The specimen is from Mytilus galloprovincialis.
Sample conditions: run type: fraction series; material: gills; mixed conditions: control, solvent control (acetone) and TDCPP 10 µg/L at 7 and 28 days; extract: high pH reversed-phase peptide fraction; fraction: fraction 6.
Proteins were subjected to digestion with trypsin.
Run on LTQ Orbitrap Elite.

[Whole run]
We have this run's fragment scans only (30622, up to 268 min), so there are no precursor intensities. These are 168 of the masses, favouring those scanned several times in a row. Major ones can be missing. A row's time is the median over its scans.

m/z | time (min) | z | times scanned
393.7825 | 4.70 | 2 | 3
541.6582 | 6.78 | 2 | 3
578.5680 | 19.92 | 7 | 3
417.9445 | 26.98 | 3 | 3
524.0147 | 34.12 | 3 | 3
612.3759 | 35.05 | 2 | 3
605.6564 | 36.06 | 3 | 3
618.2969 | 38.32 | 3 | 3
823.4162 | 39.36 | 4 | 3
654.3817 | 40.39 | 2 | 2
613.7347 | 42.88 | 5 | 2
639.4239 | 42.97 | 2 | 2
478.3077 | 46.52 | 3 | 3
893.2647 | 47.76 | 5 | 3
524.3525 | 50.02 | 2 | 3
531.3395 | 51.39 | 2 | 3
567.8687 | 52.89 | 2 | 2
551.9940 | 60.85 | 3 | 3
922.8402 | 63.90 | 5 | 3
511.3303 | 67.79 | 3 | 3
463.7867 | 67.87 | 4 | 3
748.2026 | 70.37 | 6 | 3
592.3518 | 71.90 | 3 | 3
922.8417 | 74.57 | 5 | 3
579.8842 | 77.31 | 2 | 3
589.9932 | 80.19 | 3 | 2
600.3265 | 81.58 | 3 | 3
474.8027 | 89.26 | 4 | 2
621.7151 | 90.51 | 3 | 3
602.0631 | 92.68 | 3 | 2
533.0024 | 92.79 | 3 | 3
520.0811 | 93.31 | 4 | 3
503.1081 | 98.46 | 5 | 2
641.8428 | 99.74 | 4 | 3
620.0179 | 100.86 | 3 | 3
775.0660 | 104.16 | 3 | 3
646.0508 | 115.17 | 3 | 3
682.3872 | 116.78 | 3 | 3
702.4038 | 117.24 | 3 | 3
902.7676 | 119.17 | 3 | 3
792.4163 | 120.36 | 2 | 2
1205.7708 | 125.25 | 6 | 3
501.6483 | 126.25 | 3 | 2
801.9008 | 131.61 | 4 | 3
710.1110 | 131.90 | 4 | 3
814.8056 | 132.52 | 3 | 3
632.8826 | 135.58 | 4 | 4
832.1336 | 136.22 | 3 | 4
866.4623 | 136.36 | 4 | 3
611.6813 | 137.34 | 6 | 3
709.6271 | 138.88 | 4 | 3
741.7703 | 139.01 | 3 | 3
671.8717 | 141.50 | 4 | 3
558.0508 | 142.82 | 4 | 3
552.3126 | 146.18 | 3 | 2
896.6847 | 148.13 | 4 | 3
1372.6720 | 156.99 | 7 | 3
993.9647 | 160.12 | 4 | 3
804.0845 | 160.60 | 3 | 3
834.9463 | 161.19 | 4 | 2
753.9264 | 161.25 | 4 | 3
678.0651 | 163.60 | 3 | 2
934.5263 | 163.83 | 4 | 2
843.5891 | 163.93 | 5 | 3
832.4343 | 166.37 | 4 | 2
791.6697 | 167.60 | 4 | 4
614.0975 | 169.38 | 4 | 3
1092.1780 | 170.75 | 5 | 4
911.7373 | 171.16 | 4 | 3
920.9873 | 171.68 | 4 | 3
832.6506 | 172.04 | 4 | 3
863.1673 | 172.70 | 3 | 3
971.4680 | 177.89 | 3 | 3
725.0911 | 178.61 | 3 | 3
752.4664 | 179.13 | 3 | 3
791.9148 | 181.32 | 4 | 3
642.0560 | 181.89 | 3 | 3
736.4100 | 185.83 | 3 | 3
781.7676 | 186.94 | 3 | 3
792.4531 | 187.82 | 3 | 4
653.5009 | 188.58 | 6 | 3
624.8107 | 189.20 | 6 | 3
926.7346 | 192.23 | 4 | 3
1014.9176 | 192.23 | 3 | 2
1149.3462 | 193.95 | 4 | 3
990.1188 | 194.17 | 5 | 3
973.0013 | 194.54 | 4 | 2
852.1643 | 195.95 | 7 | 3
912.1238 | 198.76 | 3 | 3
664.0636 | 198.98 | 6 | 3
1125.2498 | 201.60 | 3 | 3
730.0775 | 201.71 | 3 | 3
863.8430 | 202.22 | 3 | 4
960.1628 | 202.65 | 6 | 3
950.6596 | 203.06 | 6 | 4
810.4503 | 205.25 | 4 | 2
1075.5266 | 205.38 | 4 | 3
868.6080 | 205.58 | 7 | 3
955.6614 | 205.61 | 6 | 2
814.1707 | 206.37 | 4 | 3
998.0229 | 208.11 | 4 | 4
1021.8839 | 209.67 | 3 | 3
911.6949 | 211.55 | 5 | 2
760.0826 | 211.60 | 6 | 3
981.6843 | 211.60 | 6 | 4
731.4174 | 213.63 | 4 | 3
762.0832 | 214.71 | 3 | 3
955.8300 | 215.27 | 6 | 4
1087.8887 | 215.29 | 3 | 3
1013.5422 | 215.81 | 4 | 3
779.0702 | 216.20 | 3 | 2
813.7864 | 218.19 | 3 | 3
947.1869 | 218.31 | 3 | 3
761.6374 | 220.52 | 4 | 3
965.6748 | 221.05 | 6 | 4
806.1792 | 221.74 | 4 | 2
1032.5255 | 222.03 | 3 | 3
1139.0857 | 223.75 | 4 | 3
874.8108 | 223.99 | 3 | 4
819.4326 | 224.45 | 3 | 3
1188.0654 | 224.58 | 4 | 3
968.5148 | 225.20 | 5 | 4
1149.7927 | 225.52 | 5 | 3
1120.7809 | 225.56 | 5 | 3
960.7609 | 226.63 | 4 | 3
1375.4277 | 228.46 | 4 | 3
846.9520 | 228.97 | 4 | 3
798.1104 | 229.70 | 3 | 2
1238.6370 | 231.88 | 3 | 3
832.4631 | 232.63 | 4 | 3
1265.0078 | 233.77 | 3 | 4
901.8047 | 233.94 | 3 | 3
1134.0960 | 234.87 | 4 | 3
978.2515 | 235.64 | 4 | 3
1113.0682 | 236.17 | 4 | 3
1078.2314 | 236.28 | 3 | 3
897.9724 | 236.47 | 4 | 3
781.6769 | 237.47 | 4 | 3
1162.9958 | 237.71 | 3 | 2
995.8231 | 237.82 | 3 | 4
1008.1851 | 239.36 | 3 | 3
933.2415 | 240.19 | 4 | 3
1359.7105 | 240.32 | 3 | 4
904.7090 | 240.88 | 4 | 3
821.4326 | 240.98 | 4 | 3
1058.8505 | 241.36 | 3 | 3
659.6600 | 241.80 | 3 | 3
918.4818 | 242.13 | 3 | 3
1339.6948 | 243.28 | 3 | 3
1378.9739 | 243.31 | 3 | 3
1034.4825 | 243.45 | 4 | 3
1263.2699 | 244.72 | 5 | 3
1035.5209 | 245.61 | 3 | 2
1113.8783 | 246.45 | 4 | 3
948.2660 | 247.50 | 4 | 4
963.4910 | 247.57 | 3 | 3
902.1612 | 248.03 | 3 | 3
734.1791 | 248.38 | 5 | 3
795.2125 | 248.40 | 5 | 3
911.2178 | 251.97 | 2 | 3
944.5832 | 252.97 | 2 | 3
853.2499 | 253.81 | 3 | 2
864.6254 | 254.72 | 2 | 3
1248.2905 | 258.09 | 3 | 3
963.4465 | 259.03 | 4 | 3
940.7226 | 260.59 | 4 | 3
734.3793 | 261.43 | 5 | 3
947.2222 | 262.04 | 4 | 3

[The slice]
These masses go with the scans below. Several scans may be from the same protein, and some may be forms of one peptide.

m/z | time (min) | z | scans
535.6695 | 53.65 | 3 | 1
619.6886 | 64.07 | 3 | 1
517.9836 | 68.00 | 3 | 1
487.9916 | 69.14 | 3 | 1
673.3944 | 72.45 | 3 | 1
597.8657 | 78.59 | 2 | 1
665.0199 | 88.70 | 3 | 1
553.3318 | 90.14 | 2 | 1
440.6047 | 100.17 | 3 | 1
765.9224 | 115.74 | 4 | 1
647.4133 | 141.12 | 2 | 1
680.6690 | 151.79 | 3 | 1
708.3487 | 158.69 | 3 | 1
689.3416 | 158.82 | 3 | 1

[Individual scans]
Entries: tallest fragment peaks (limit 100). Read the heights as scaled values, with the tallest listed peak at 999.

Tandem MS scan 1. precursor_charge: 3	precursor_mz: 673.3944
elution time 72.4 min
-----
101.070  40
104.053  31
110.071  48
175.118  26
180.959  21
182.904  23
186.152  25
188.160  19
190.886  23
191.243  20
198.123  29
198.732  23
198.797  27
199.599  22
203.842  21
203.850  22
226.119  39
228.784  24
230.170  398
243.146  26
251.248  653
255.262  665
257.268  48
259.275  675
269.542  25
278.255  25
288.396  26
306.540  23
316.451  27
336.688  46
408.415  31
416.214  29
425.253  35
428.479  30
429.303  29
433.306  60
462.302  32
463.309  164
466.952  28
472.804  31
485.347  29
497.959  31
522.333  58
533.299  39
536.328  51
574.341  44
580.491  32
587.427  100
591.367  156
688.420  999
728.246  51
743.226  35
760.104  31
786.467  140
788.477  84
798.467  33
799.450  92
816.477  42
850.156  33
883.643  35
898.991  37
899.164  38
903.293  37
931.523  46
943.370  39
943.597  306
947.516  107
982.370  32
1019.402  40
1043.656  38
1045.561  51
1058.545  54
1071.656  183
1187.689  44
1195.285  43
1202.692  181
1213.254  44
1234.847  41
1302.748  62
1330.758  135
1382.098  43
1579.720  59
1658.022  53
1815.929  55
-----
Call: [TMT6plex]-K[TMT6plex]IQDQMQPQK[TMT6plex]S
Estimated probability: 0.99
Protein: Mitochondrial import inner membrane translocase subunit (MGAL_10B037066, A0A8B6CF67)
Labelled peaks:
imm Q	101.070
imm M	104.053
cleaved tag	230.170
y2	463.309
b5(2+)	536.328
y3-NH3	574.341
b1	587.427
y3	591.367
y4	688.420
y5-H2O	798.467
y5-NH3	799.450
y5	816.477
b4	943.597
y6	947.516
a5	1043.656
y7-NH3	1058.545
b5	1071.656
b6	1202.692
b7	1330.758

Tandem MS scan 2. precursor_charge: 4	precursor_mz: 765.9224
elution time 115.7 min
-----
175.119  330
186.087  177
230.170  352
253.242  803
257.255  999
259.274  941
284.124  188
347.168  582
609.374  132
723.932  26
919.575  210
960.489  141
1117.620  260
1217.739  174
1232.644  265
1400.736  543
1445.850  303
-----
Call: [TMT6plex]-K[TMT6plex]GQFIGQIDAGSPADAGGLK[TMT6plex]DGDR
Estimated probability: 0.90
Protein: Na(+)/H(+) exchange regulatory cofactor NHE-RF1 (MGAL_10B090183, A0A8B6EU84)
Labelled peaks:
y1	175.119
internal GQ	186.087
cleaved tag	230.170
internal PAD	284.124
y3	347.168
b7(2+)	609.374
b4	919.575
y9	1117.620
b7	1217.739
y10	1232.644
y12	1400.736
b9	1445.850

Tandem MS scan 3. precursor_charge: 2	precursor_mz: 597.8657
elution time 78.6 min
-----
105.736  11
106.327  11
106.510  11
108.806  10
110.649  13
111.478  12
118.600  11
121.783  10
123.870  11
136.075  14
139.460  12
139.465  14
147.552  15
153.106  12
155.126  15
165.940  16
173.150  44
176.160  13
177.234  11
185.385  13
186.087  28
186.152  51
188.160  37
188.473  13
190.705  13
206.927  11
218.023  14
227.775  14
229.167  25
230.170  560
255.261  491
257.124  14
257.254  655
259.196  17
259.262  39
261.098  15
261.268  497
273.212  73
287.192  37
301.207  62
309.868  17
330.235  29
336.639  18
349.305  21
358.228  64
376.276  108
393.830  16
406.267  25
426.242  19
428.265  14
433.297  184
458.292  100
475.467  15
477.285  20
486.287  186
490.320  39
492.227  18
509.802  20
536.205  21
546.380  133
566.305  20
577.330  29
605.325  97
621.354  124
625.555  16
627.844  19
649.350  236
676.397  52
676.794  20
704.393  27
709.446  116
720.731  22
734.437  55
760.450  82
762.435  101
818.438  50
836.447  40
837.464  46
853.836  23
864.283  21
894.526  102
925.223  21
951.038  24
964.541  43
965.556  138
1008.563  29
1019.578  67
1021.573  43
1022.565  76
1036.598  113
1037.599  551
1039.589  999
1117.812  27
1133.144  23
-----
Call: [TMT6plex]-AGQYIGK[TMT6plex]
Estimated probability: 0.99
Protein: Na(+)/H(+) exchange regulatory cofactor NHE-RF1 (MGAL_10B090183, A0A8B6EU84)
Labelled peaks:
imm Y	136.075
cleaved tag	230.170
a1	273.212
b1	301.207
a2	330.235
b2	358.228
y1	376.276
y2	433.297
a3	458.292
b3	486.287
y3	546.380
a4	621.354
b4	649.350
y4	709.446
a5	734.437
b5	762.435
y6	894.526

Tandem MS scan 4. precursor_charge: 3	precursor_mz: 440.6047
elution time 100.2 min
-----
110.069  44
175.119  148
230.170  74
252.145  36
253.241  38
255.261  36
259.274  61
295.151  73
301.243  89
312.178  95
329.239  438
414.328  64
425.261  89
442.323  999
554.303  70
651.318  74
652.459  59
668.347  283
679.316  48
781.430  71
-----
Call: [TMT6plex]-VIPLNELHR
Estimated probability: 0.99
Protein: MIB/HERC2 domain-containing protein (MGAL_10B074151, A0A8B6D8A7)
Labelled peaks:
imm H	110.069
y1	175.119
cleaved tag	230.170
y2-NH3	295.151
a1	301.243
y2	312.178
b1	329.239
a2	414.328
y3	425.261
b2	442.323
y4	554.303
y5-NH3	651.318
b4	652.459
y5	668.347
y6	781.430

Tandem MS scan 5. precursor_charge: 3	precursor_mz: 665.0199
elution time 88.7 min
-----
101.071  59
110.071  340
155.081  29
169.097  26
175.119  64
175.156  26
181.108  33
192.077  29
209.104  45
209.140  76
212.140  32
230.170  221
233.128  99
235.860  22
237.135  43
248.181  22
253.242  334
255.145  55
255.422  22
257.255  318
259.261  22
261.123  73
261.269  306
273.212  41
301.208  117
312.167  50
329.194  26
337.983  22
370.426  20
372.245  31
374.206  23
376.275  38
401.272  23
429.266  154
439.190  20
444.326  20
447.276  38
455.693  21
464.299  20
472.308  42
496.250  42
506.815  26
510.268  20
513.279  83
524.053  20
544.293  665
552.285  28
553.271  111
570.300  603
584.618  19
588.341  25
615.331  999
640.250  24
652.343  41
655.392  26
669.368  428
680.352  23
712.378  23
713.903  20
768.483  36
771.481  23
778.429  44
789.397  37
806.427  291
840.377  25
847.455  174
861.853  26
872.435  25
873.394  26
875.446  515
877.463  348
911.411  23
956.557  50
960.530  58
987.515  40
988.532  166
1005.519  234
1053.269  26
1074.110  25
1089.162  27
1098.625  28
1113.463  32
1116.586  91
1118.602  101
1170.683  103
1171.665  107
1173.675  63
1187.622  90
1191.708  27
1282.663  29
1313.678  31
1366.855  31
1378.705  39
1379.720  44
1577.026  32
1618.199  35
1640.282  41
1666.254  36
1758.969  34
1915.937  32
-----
Call: [TMT6plex]-AQN[Deamidated]APYLQAHVGPSGPR
Estimated probability: 0.99
Protein: Collagen, type II, alpha (MGAL_10B034337, A0A8B6FD83)
Labelled peaks:
imm Q	101.071
imm H	110.071
internal GP	155.081
internal AP	169.097
y1	175.119
internal AH-CO	181.108
internal AH	209.104
internal HV-CO	209.140
cleaved tag	230.170
internal PY-CO	233.128
internal HV	237.135
y2-NH3	255.145
internal PY	261.123
a1	273.212
b1	301.208
y3-NH3	312.167
y3	329.194
internal PYL	374.206
a2	401.272
b2	429.266
y5-NH3	496.250
y5	513.279
b3	544.293
y6-H2O	552.285
y6-NH3	553.271
y6	570.300
b4	615.331
y7-NH3	652.343
y7	669.368
b5	712.378
y8-NH3	789.397
y8	806.427
a6	847.455
b6	875.446
y9	877.463
a7	960.530
y10-H2O	987.515
b7	988.532
y10	1005.519
b8	1116.586
y11	1118.602
b9	1187.622

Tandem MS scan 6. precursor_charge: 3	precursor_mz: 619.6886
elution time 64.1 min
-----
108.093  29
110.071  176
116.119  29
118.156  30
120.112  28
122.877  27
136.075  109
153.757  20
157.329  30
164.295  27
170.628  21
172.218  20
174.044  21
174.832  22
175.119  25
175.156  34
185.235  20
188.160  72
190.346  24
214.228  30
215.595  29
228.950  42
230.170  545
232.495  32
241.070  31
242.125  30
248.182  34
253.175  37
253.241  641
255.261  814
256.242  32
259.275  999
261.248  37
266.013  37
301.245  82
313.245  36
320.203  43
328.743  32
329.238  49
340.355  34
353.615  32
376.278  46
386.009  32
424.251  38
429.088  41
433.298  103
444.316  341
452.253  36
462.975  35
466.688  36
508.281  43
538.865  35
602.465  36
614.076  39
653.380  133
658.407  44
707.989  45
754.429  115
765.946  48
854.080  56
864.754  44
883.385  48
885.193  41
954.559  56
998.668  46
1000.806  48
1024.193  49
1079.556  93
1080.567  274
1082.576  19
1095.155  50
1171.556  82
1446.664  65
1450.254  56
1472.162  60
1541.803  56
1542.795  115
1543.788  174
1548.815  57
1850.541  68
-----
Call: [TMT6plex]-VK[TMT6plex]EC[Carbamidomethyl]QTGYGK[TMT6plex]
Estimated probability: 0.90
Protein: Uncharacterized protein (MGAL_10B089393, A0A8B6H5D0)
Labelled peaks:
imm Y	136.075
cleaved tag	230.170
a1	301.245
b1	329.238
y1	376.278
y2	433.298
y4	653.380
y5	754.429
y8	1171.556

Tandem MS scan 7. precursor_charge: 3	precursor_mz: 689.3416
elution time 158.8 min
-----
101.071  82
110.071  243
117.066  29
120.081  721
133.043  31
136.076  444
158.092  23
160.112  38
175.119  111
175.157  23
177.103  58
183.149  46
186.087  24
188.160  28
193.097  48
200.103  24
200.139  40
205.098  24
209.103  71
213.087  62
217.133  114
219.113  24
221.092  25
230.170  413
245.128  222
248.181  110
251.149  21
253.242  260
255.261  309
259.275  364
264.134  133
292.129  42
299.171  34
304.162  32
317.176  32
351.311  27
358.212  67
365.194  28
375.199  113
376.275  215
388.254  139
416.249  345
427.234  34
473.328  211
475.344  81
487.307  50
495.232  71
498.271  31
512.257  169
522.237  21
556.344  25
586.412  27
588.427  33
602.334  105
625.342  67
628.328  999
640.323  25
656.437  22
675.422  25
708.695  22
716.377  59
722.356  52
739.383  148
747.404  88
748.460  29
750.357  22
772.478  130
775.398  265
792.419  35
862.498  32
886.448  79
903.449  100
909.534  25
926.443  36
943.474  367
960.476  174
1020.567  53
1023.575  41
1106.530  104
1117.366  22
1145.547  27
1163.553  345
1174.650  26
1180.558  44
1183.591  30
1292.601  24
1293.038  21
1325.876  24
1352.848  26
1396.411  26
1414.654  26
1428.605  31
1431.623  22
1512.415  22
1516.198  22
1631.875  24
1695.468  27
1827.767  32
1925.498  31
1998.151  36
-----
Call: [TMT6plex]-WPDFQGYGFNLHAER
Estimated probability: 0.99
Protein: Na(+)/H(+) exchange regulatory cofactor NHE-RF1 (MGAL_10B090183, A0A8B6EU84)
Labelled peaks:
imm Q	101.071
imm H	110.071
imm F	120.081
imm Y	136.076
y1-NH3	158.092
y1	175.119
internal GF-CO	177.103
internal QG	186.087
internal GY-CO	193.097
internal GF	205.098
internal HA	209.103
internal PD	213.087
internal GY	221.092
cleaved tag	230.170
internal LH	251.149
y2	304.162
internal NLH	365.194
y3	375.199
a1	388.254
b1	416.249
y4-NH3	495.232
y4	512.257
y5	625.342
b3	628.328
y6-NH3	722.356
y6	739.383
a4	747.404
b4	775.398
y7	886.448
b5	903.449
y8-NH3	926.443
y8	943.474
b6	960.476
y9	1106.530
y10-H2O	1145.547
y10	1163.553
b8	1180.558

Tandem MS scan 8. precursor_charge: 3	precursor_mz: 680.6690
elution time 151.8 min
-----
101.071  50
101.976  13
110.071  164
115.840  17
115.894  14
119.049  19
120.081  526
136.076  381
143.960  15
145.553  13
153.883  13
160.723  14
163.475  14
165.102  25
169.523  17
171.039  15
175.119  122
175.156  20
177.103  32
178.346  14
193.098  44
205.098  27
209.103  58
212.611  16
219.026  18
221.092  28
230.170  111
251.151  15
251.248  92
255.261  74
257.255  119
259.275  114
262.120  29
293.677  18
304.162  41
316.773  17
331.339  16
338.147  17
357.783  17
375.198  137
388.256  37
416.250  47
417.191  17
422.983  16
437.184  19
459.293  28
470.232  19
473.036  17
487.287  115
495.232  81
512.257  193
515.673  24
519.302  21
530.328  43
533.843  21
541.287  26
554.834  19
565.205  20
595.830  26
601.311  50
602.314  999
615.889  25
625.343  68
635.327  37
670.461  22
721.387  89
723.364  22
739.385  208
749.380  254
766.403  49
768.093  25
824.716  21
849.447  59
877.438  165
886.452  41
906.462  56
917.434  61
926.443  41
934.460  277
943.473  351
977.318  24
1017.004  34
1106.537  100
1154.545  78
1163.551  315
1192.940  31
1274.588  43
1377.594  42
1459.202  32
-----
Call: [TMT6plex]-WADFQGYGFNLHAER
Estimated probability: 0.99
Protein: Na(+)/H(+) exchange regulatory cofactor NHE-RF1 (MGAL_10B090183, A0A8B6EU84)
Labelled peaks:
imm Q	101.071
imm H	110.071
imm F	120.081
imm Y	136.076
y1	175.119
internal GF-CO	177.103
internal GY-CO	193.098
internal GF	205.098
internal HA	209.103
internal GY	221.092
cleaved tag	230.170
internal LH	251.151
internal FN	262.120
y2	304.162
internal HAE	338.147
y3	375.198
a1	388.256
b1	416.250
a2	459.293
b2	487.287
y4-NH3	495.232
y4	512.257
b3	602.314
y5	625.343
a4	721.387
y6	739.385
b4	749.380
a5	849.447
b5	877.438
y7	886.452
a6	906.462
b6-NH3	917.434
y8-NH3	926.443
b6	934.460
y8	943.473
y9	1106.537
b8	1154.545
y10	1163.551
y11-NH3	1274.588

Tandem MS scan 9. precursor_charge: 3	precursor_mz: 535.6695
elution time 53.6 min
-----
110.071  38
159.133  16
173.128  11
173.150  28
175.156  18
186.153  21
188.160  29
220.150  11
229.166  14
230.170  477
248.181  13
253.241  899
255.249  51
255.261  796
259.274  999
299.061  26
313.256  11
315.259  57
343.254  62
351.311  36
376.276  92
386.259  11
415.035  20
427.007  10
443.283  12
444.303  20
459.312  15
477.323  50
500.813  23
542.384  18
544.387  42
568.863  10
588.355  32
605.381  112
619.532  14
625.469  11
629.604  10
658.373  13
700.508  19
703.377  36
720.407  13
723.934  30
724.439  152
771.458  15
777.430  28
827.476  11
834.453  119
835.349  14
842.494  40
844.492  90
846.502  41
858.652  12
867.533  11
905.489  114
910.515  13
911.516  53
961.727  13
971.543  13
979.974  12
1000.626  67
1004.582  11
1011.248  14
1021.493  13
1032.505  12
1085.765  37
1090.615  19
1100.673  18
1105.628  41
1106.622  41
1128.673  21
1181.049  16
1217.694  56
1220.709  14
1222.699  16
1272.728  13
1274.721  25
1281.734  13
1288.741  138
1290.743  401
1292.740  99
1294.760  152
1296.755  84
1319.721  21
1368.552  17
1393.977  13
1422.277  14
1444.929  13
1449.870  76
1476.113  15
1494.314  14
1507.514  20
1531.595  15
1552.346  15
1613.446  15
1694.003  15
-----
Call: [TMT6plex]-IK[TMT6plex]AGGDQTK[TMT6plex]
Estimated probability: 0.90
Protein: Na(+)/H(+) exchange regulatory cofactor NHE-RF1 (MGAL_10B090183, A0A8B6EU84)
Labelled peaks:
cleaved tag	230.170
a1	315.259
b1	343.254
y1	376.276
y2-H2O	459.312
y2	477.323
b6(2+)	500.813
y3-NH3	588.355
y3	605.381
b2	700.508
y4-NH3	703.377
y4	720.407
y5	777.430
y6	834.453
y7	905.489
b6	1000.626
b7	1128.673

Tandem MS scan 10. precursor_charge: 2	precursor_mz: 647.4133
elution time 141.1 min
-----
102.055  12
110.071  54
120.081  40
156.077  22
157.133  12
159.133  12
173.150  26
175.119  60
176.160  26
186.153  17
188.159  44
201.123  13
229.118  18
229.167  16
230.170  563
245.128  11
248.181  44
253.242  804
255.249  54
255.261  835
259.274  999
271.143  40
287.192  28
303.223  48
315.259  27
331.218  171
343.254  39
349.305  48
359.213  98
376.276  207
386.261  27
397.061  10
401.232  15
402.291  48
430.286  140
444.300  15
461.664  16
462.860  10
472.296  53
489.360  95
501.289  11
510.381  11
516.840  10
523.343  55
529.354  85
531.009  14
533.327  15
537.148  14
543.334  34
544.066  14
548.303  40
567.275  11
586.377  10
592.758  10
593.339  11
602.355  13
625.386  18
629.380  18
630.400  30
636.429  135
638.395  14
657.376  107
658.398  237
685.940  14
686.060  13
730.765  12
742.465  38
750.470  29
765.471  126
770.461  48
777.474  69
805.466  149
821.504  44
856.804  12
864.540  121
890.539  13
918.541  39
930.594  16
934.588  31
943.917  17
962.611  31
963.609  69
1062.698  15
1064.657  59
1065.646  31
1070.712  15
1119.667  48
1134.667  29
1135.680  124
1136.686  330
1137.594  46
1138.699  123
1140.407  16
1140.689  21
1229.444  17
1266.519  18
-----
Call: [TMT6plex]-TVVEFLK[TMT6plex]
Estimated probability: 0.99
Protein: Cytosol aminopeptidase (MGAL_10B092340A, A0A8B6DRY9)
Labelled peaks:
imm E	102.055
imm F	120.081
cleaved tag	230.170
a1	303.223
b1	331.218
y1	376.276
a2	402.291
b2	430.286
y2	489.360
b3	529.354
a4	630.400
y3	636.429
b4	658.398
y4	765.471
a5	777.474
b5	805.466
y5	864.540
y6	963.609
Looks chimeric with: [TMT6plex]-ELANIFK[TMT6plex] (2+), giving b2 472.296, y2 523.343, b3 543.334, b4 657.376, y4 750.470, b5 770.461, y5 821.504, y6 934.588

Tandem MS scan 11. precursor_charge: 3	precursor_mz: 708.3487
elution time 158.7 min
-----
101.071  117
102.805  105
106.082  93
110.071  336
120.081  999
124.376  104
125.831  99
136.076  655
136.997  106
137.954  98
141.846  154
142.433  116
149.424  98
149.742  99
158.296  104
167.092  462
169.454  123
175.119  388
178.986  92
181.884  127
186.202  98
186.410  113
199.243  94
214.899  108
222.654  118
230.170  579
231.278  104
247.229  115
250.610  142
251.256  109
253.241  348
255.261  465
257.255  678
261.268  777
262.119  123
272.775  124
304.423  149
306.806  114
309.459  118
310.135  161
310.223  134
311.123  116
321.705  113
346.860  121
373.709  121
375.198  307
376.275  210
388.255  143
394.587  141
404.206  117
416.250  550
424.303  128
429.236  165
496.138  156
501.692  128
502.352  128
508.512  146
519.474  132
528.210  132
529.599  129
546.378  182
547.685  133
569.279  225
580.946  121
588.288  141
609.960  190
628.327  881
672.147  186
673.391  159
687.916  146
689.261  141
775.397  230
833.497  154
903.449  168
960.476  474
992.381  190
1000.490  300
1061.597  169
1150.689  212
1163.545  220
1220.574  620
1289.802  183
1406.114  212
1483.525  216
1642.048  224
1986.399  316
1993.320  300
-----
Against scan 7, this peptide measures about 57.02 Da heavier. Shared peaks include scan 7's b1, b3, b4, b5, b6, y1 and y3. Shifted by that mass: scan 7's y4 to 569.279, y8 to 1000.490, y9 to 1163.545, y10 to 1220.574.
Call: [TMT6plex]-WPDFQGYGFNLH[Carbamidomethyl]AER
Estimated probability: 0.75
Protein: Na(+)/H(+) exchange regulatory cofactor NHE-RF1 (MGAL_10B090183, A0A8B6EU84), if the peptide is right
Labelled peaks:
imm Q	101.071
imm H	110.071
imm F	120.081
imm Y	136.076
y1	175.119
cleaved tag	230.170
y3	375.198
a1	388.255
b1	416.250
y4	569.279
b3	628.327
b4	775.397
b5	903.449
b6	960.476
y8	1000.490
y9	1163.545
y10	1220.574

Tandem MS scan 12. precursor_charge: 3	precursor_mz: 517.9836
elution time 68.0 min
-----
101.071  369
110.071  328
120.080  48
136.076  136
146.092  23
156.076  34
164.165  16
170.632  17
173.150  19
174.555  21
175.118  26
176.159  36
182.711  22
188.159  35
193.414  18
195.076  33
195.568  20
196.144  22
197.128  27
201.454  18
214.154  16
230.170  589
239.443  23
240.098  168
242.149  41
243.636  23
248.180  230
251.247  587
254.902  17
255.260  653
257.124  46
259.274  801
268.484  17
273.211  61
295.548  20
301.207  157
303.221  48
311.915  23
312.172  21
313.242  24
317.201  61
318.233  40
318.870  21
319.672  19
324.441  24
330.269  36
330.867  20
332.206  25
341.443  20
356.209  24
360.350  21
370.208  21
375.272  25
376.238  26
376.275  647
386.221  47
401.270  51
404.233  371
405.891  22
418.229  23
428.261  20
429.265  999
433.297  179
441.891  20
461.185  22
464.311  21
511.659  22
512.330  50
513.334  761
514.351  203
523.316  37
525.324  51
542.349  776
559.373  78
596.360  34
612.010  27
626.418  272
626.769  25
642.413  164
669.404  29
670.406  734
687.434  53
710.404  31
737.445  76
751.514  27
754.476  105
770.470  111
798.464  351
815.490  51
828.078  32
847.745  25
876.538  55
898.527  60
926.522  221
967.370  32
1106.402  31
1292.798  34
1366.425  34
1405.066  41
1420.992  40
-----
Call: [TMT6plex]-AQLQQQIHK[TMT6plex]
Estimated probability: 0.99
Protein: Mitochondrial import inner membrane translocase subunit (MGAL_10B077171, A0A8B6G0I9)
Labelled peaks:
imm Q	101.071
imm H	110.071
internal QL-CO	214.154
cleaved tag	230.170
internal QL	242.149
internal QQ	257.124
a1	273.211
b1	301.207
internal QLQ	370.208
y1	376.275
a2	401.270
b2	429.265
y2	513.334
a3	514.351
b3-NH3	525.324
b3	542.349
y3	626.418
a4	642.413
b4	670.406
y4-NH3	737.445
y4	754.476
a5	770.470
b5	798.464
a6	898.527
b6	926.522

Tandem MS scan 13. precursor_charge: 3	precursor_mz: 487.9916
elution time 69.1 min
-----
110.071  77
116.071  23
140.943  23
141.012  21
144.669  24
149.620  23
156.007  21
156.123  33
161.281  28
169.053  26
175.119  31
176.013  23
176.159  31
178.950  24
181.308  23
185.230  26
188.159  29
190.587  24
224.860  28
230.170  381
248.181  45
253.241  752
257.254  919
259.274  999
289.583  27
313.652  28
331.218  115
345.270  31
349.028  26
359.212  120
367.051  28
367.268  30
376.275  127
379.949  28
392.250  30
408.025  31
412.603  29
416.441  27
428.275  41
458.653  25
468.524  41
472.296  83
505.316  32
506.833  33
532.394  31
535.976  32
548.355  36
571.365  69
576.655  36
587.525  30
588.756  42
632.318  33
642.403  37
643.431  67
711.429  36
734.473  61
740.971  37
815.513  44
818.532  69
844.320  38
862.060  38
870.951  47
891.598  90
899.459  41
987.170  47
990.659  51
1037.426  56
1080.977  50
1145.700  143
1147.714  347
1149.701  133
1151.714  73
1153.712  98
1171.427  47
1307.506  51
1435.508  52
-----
Call: [TMT6plex]-ELVASK[TMT6plex]K[TMT6plex]
Estimated probability: 0.90
Protein: Na(+)/H(+) exchange regulatory cofactor NHE-RF1 (MGAL_10B090183, A0A8B6EU84)
Labelled peaks:
cleaved tag	230.170
a1	331.218
b1	359.212
y2(2+)	367.268
y1	376.275
b2	472.296
b3	571.365
b4	642.403
b5-H2O	711.429
y4	891.598

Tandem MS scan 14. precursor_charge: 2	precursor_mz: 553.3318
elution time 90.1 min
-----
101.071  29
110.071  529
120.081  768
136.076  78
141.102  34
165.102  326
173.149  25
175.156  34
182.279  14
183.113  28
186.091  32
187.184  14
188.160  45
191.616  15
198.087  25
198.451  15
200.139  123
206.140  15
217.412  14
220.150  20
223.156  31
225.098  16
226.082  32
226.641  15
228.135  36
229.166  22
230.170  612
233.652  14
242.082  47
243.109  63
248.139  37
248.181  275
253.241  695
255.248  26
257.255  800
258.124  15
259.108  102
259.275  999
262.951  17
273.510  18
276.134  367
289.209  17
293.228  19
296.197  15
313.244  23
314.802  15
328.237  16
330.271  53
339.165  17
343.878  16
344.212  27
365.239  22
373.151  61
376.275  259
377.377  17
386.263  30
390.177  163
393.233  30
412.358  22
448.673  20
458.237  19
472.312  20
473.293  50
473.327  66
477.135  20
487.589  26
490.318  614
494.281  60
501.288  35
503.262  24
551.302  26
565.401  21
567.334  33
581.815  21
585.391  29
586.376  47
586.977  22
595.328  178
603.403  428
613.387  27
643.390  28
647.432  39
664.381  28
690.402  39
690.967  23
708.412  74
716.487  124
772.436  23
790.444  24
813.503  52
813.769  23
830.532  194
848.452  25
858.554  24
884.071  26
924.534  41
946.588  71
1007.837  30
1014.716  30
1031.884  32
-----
Call: FQNLINK[TMT6plex]
Estimated probability: 0.98
Protein: Mitochondrial import inner membrane translocase subunit (MGAL_10B077171, A0A8B6G0I9)
Labelled peaks:
imm Q	101.071
imm F	120.081
cleaved tag	230.170
a2	248.139
b2-H2O	258.124
b2-NH3	259.108
b2	276.134
b3-NH3	373.151
y1	376.275
b3	390.177
y2-H2O	472.312
y2-NH3	473.293
y2	490.318
b4	503.262
y3-H2O	585.391
y3-NH3	586.376
y3	603.403
y4	716.487
y5-NH3	813.503
y5	830.532

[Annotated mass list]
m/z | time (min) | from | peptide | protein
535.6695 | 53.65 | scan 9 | [TMT6plex]-IK[TMT6plex]AGGDQTK[TMT6plex] | Na(+)/H(+) exchange regulatory cofactor NHE-RF1 (A0A8B6EU84)
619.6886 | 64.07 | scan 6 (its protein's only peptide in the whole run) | [TMT6plex]-VK[TMT6plex]EC[Carbamidomethyl]QTGYGK[TMT6plex] | Uncharacterized protein (A0A8B6H5D0) (rests on one peptide)
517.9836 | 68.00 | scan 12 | [TMT6plex]-AQLQQQIHK[TMT6plex] | Mitochondrial import inner membrane translocase subunit (A0A8B6G0I9)
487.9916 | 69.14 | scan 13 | [TMT6plex]-ELVASK[TMT6plex]K[TMT6plex] | Na(+)/H(+) exchange regulatory cofactor NHE-RF1 (A0A8B6EU84)
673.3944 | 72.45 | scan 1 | [TMT6plex]-K[TMT6plex]IQDQMQPQK[TMT6plex]S | Mitochondrial import inner membrane translocase subunit (A0A8B6CF67)
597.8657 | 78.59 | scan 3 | [TMT6plex]-AGQYIGK[TMT6plex] | Na(+)/H(+) exchange regulatory cofactor NHE-RF1 (A0A8B6EU84)
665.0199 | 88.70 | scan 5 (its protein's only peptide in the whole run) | [TMT6plex]-AQN[Deamidated]APYLQAHVGPSGPR | Collagen, type II, alpha (A0A8B6FD83) (rests on one peptide)
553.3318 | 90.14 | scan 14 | FQNLINK[TMT6plex] | Mitochondrial import inner membrane translocase subunit (A0A8B6G0I9)
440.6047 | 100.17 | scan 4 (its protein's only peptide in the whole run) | [TMT6plex]-VIPLNELHR | MIB/HERC2 domain-containing protein (A0A8B6D8A7) (rests on one peptide)
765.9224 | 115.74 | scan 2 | [TMT6plex]-K[TMT6plex]GQFIGQIDAGSPADAGGLK[TMT6plex]DGDR | Na(+)/H(+) exchange regulatory cofactor NHE-RF1 (A0A8B6EU84)
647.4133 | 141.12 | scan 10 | [TMT6plex]-TVVEFLK[TMT6plex] | Cytosol aminopeptidase (A0A8B6DRY9)
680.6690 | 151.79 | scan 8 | [TMT6plex]-WADFQGYGFNLHAER | Na(+)/H(+) exchange regulatory cofactor NHE-RF1 (A0A8B6EU84)
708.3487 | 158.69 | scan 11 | [TMT6plex]-WPDFQGYGFNLH[Carbamidomethyl]AER (uncertain) | Na(+)/H(+) exchange regulatory cofactor NHE-RF1 (A0A8B6EU84), if the peptide is right
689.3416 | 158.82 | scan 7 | [TMT6plex]-WPDFQGYGFNLHAER | Na(+)/H(+) exchange regulatory cofactor NHE-RF1 (A0A8B6EU84)

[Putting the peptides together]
- Scans 2, 3, 7, 8, 9 and 13: 6 peptides of Na(+)/H(+) exchange regulatory cofactor NHE-RF1 (MGAL_10B090183, A0A8B6EU84). These scans cover residues 35-41, 203-217, 342-356, 359-382, 403-411 and 504-510 of its 531 residues. Scan 11 may belong here too.
- Scans 12 and 14: 2 peptides of Mitochondrial import inner membrane translocase subunit (MGAL_10B077171, A0A8B6G0I9). These scans cover residues 46-54 and 97-103 of its 105 residues.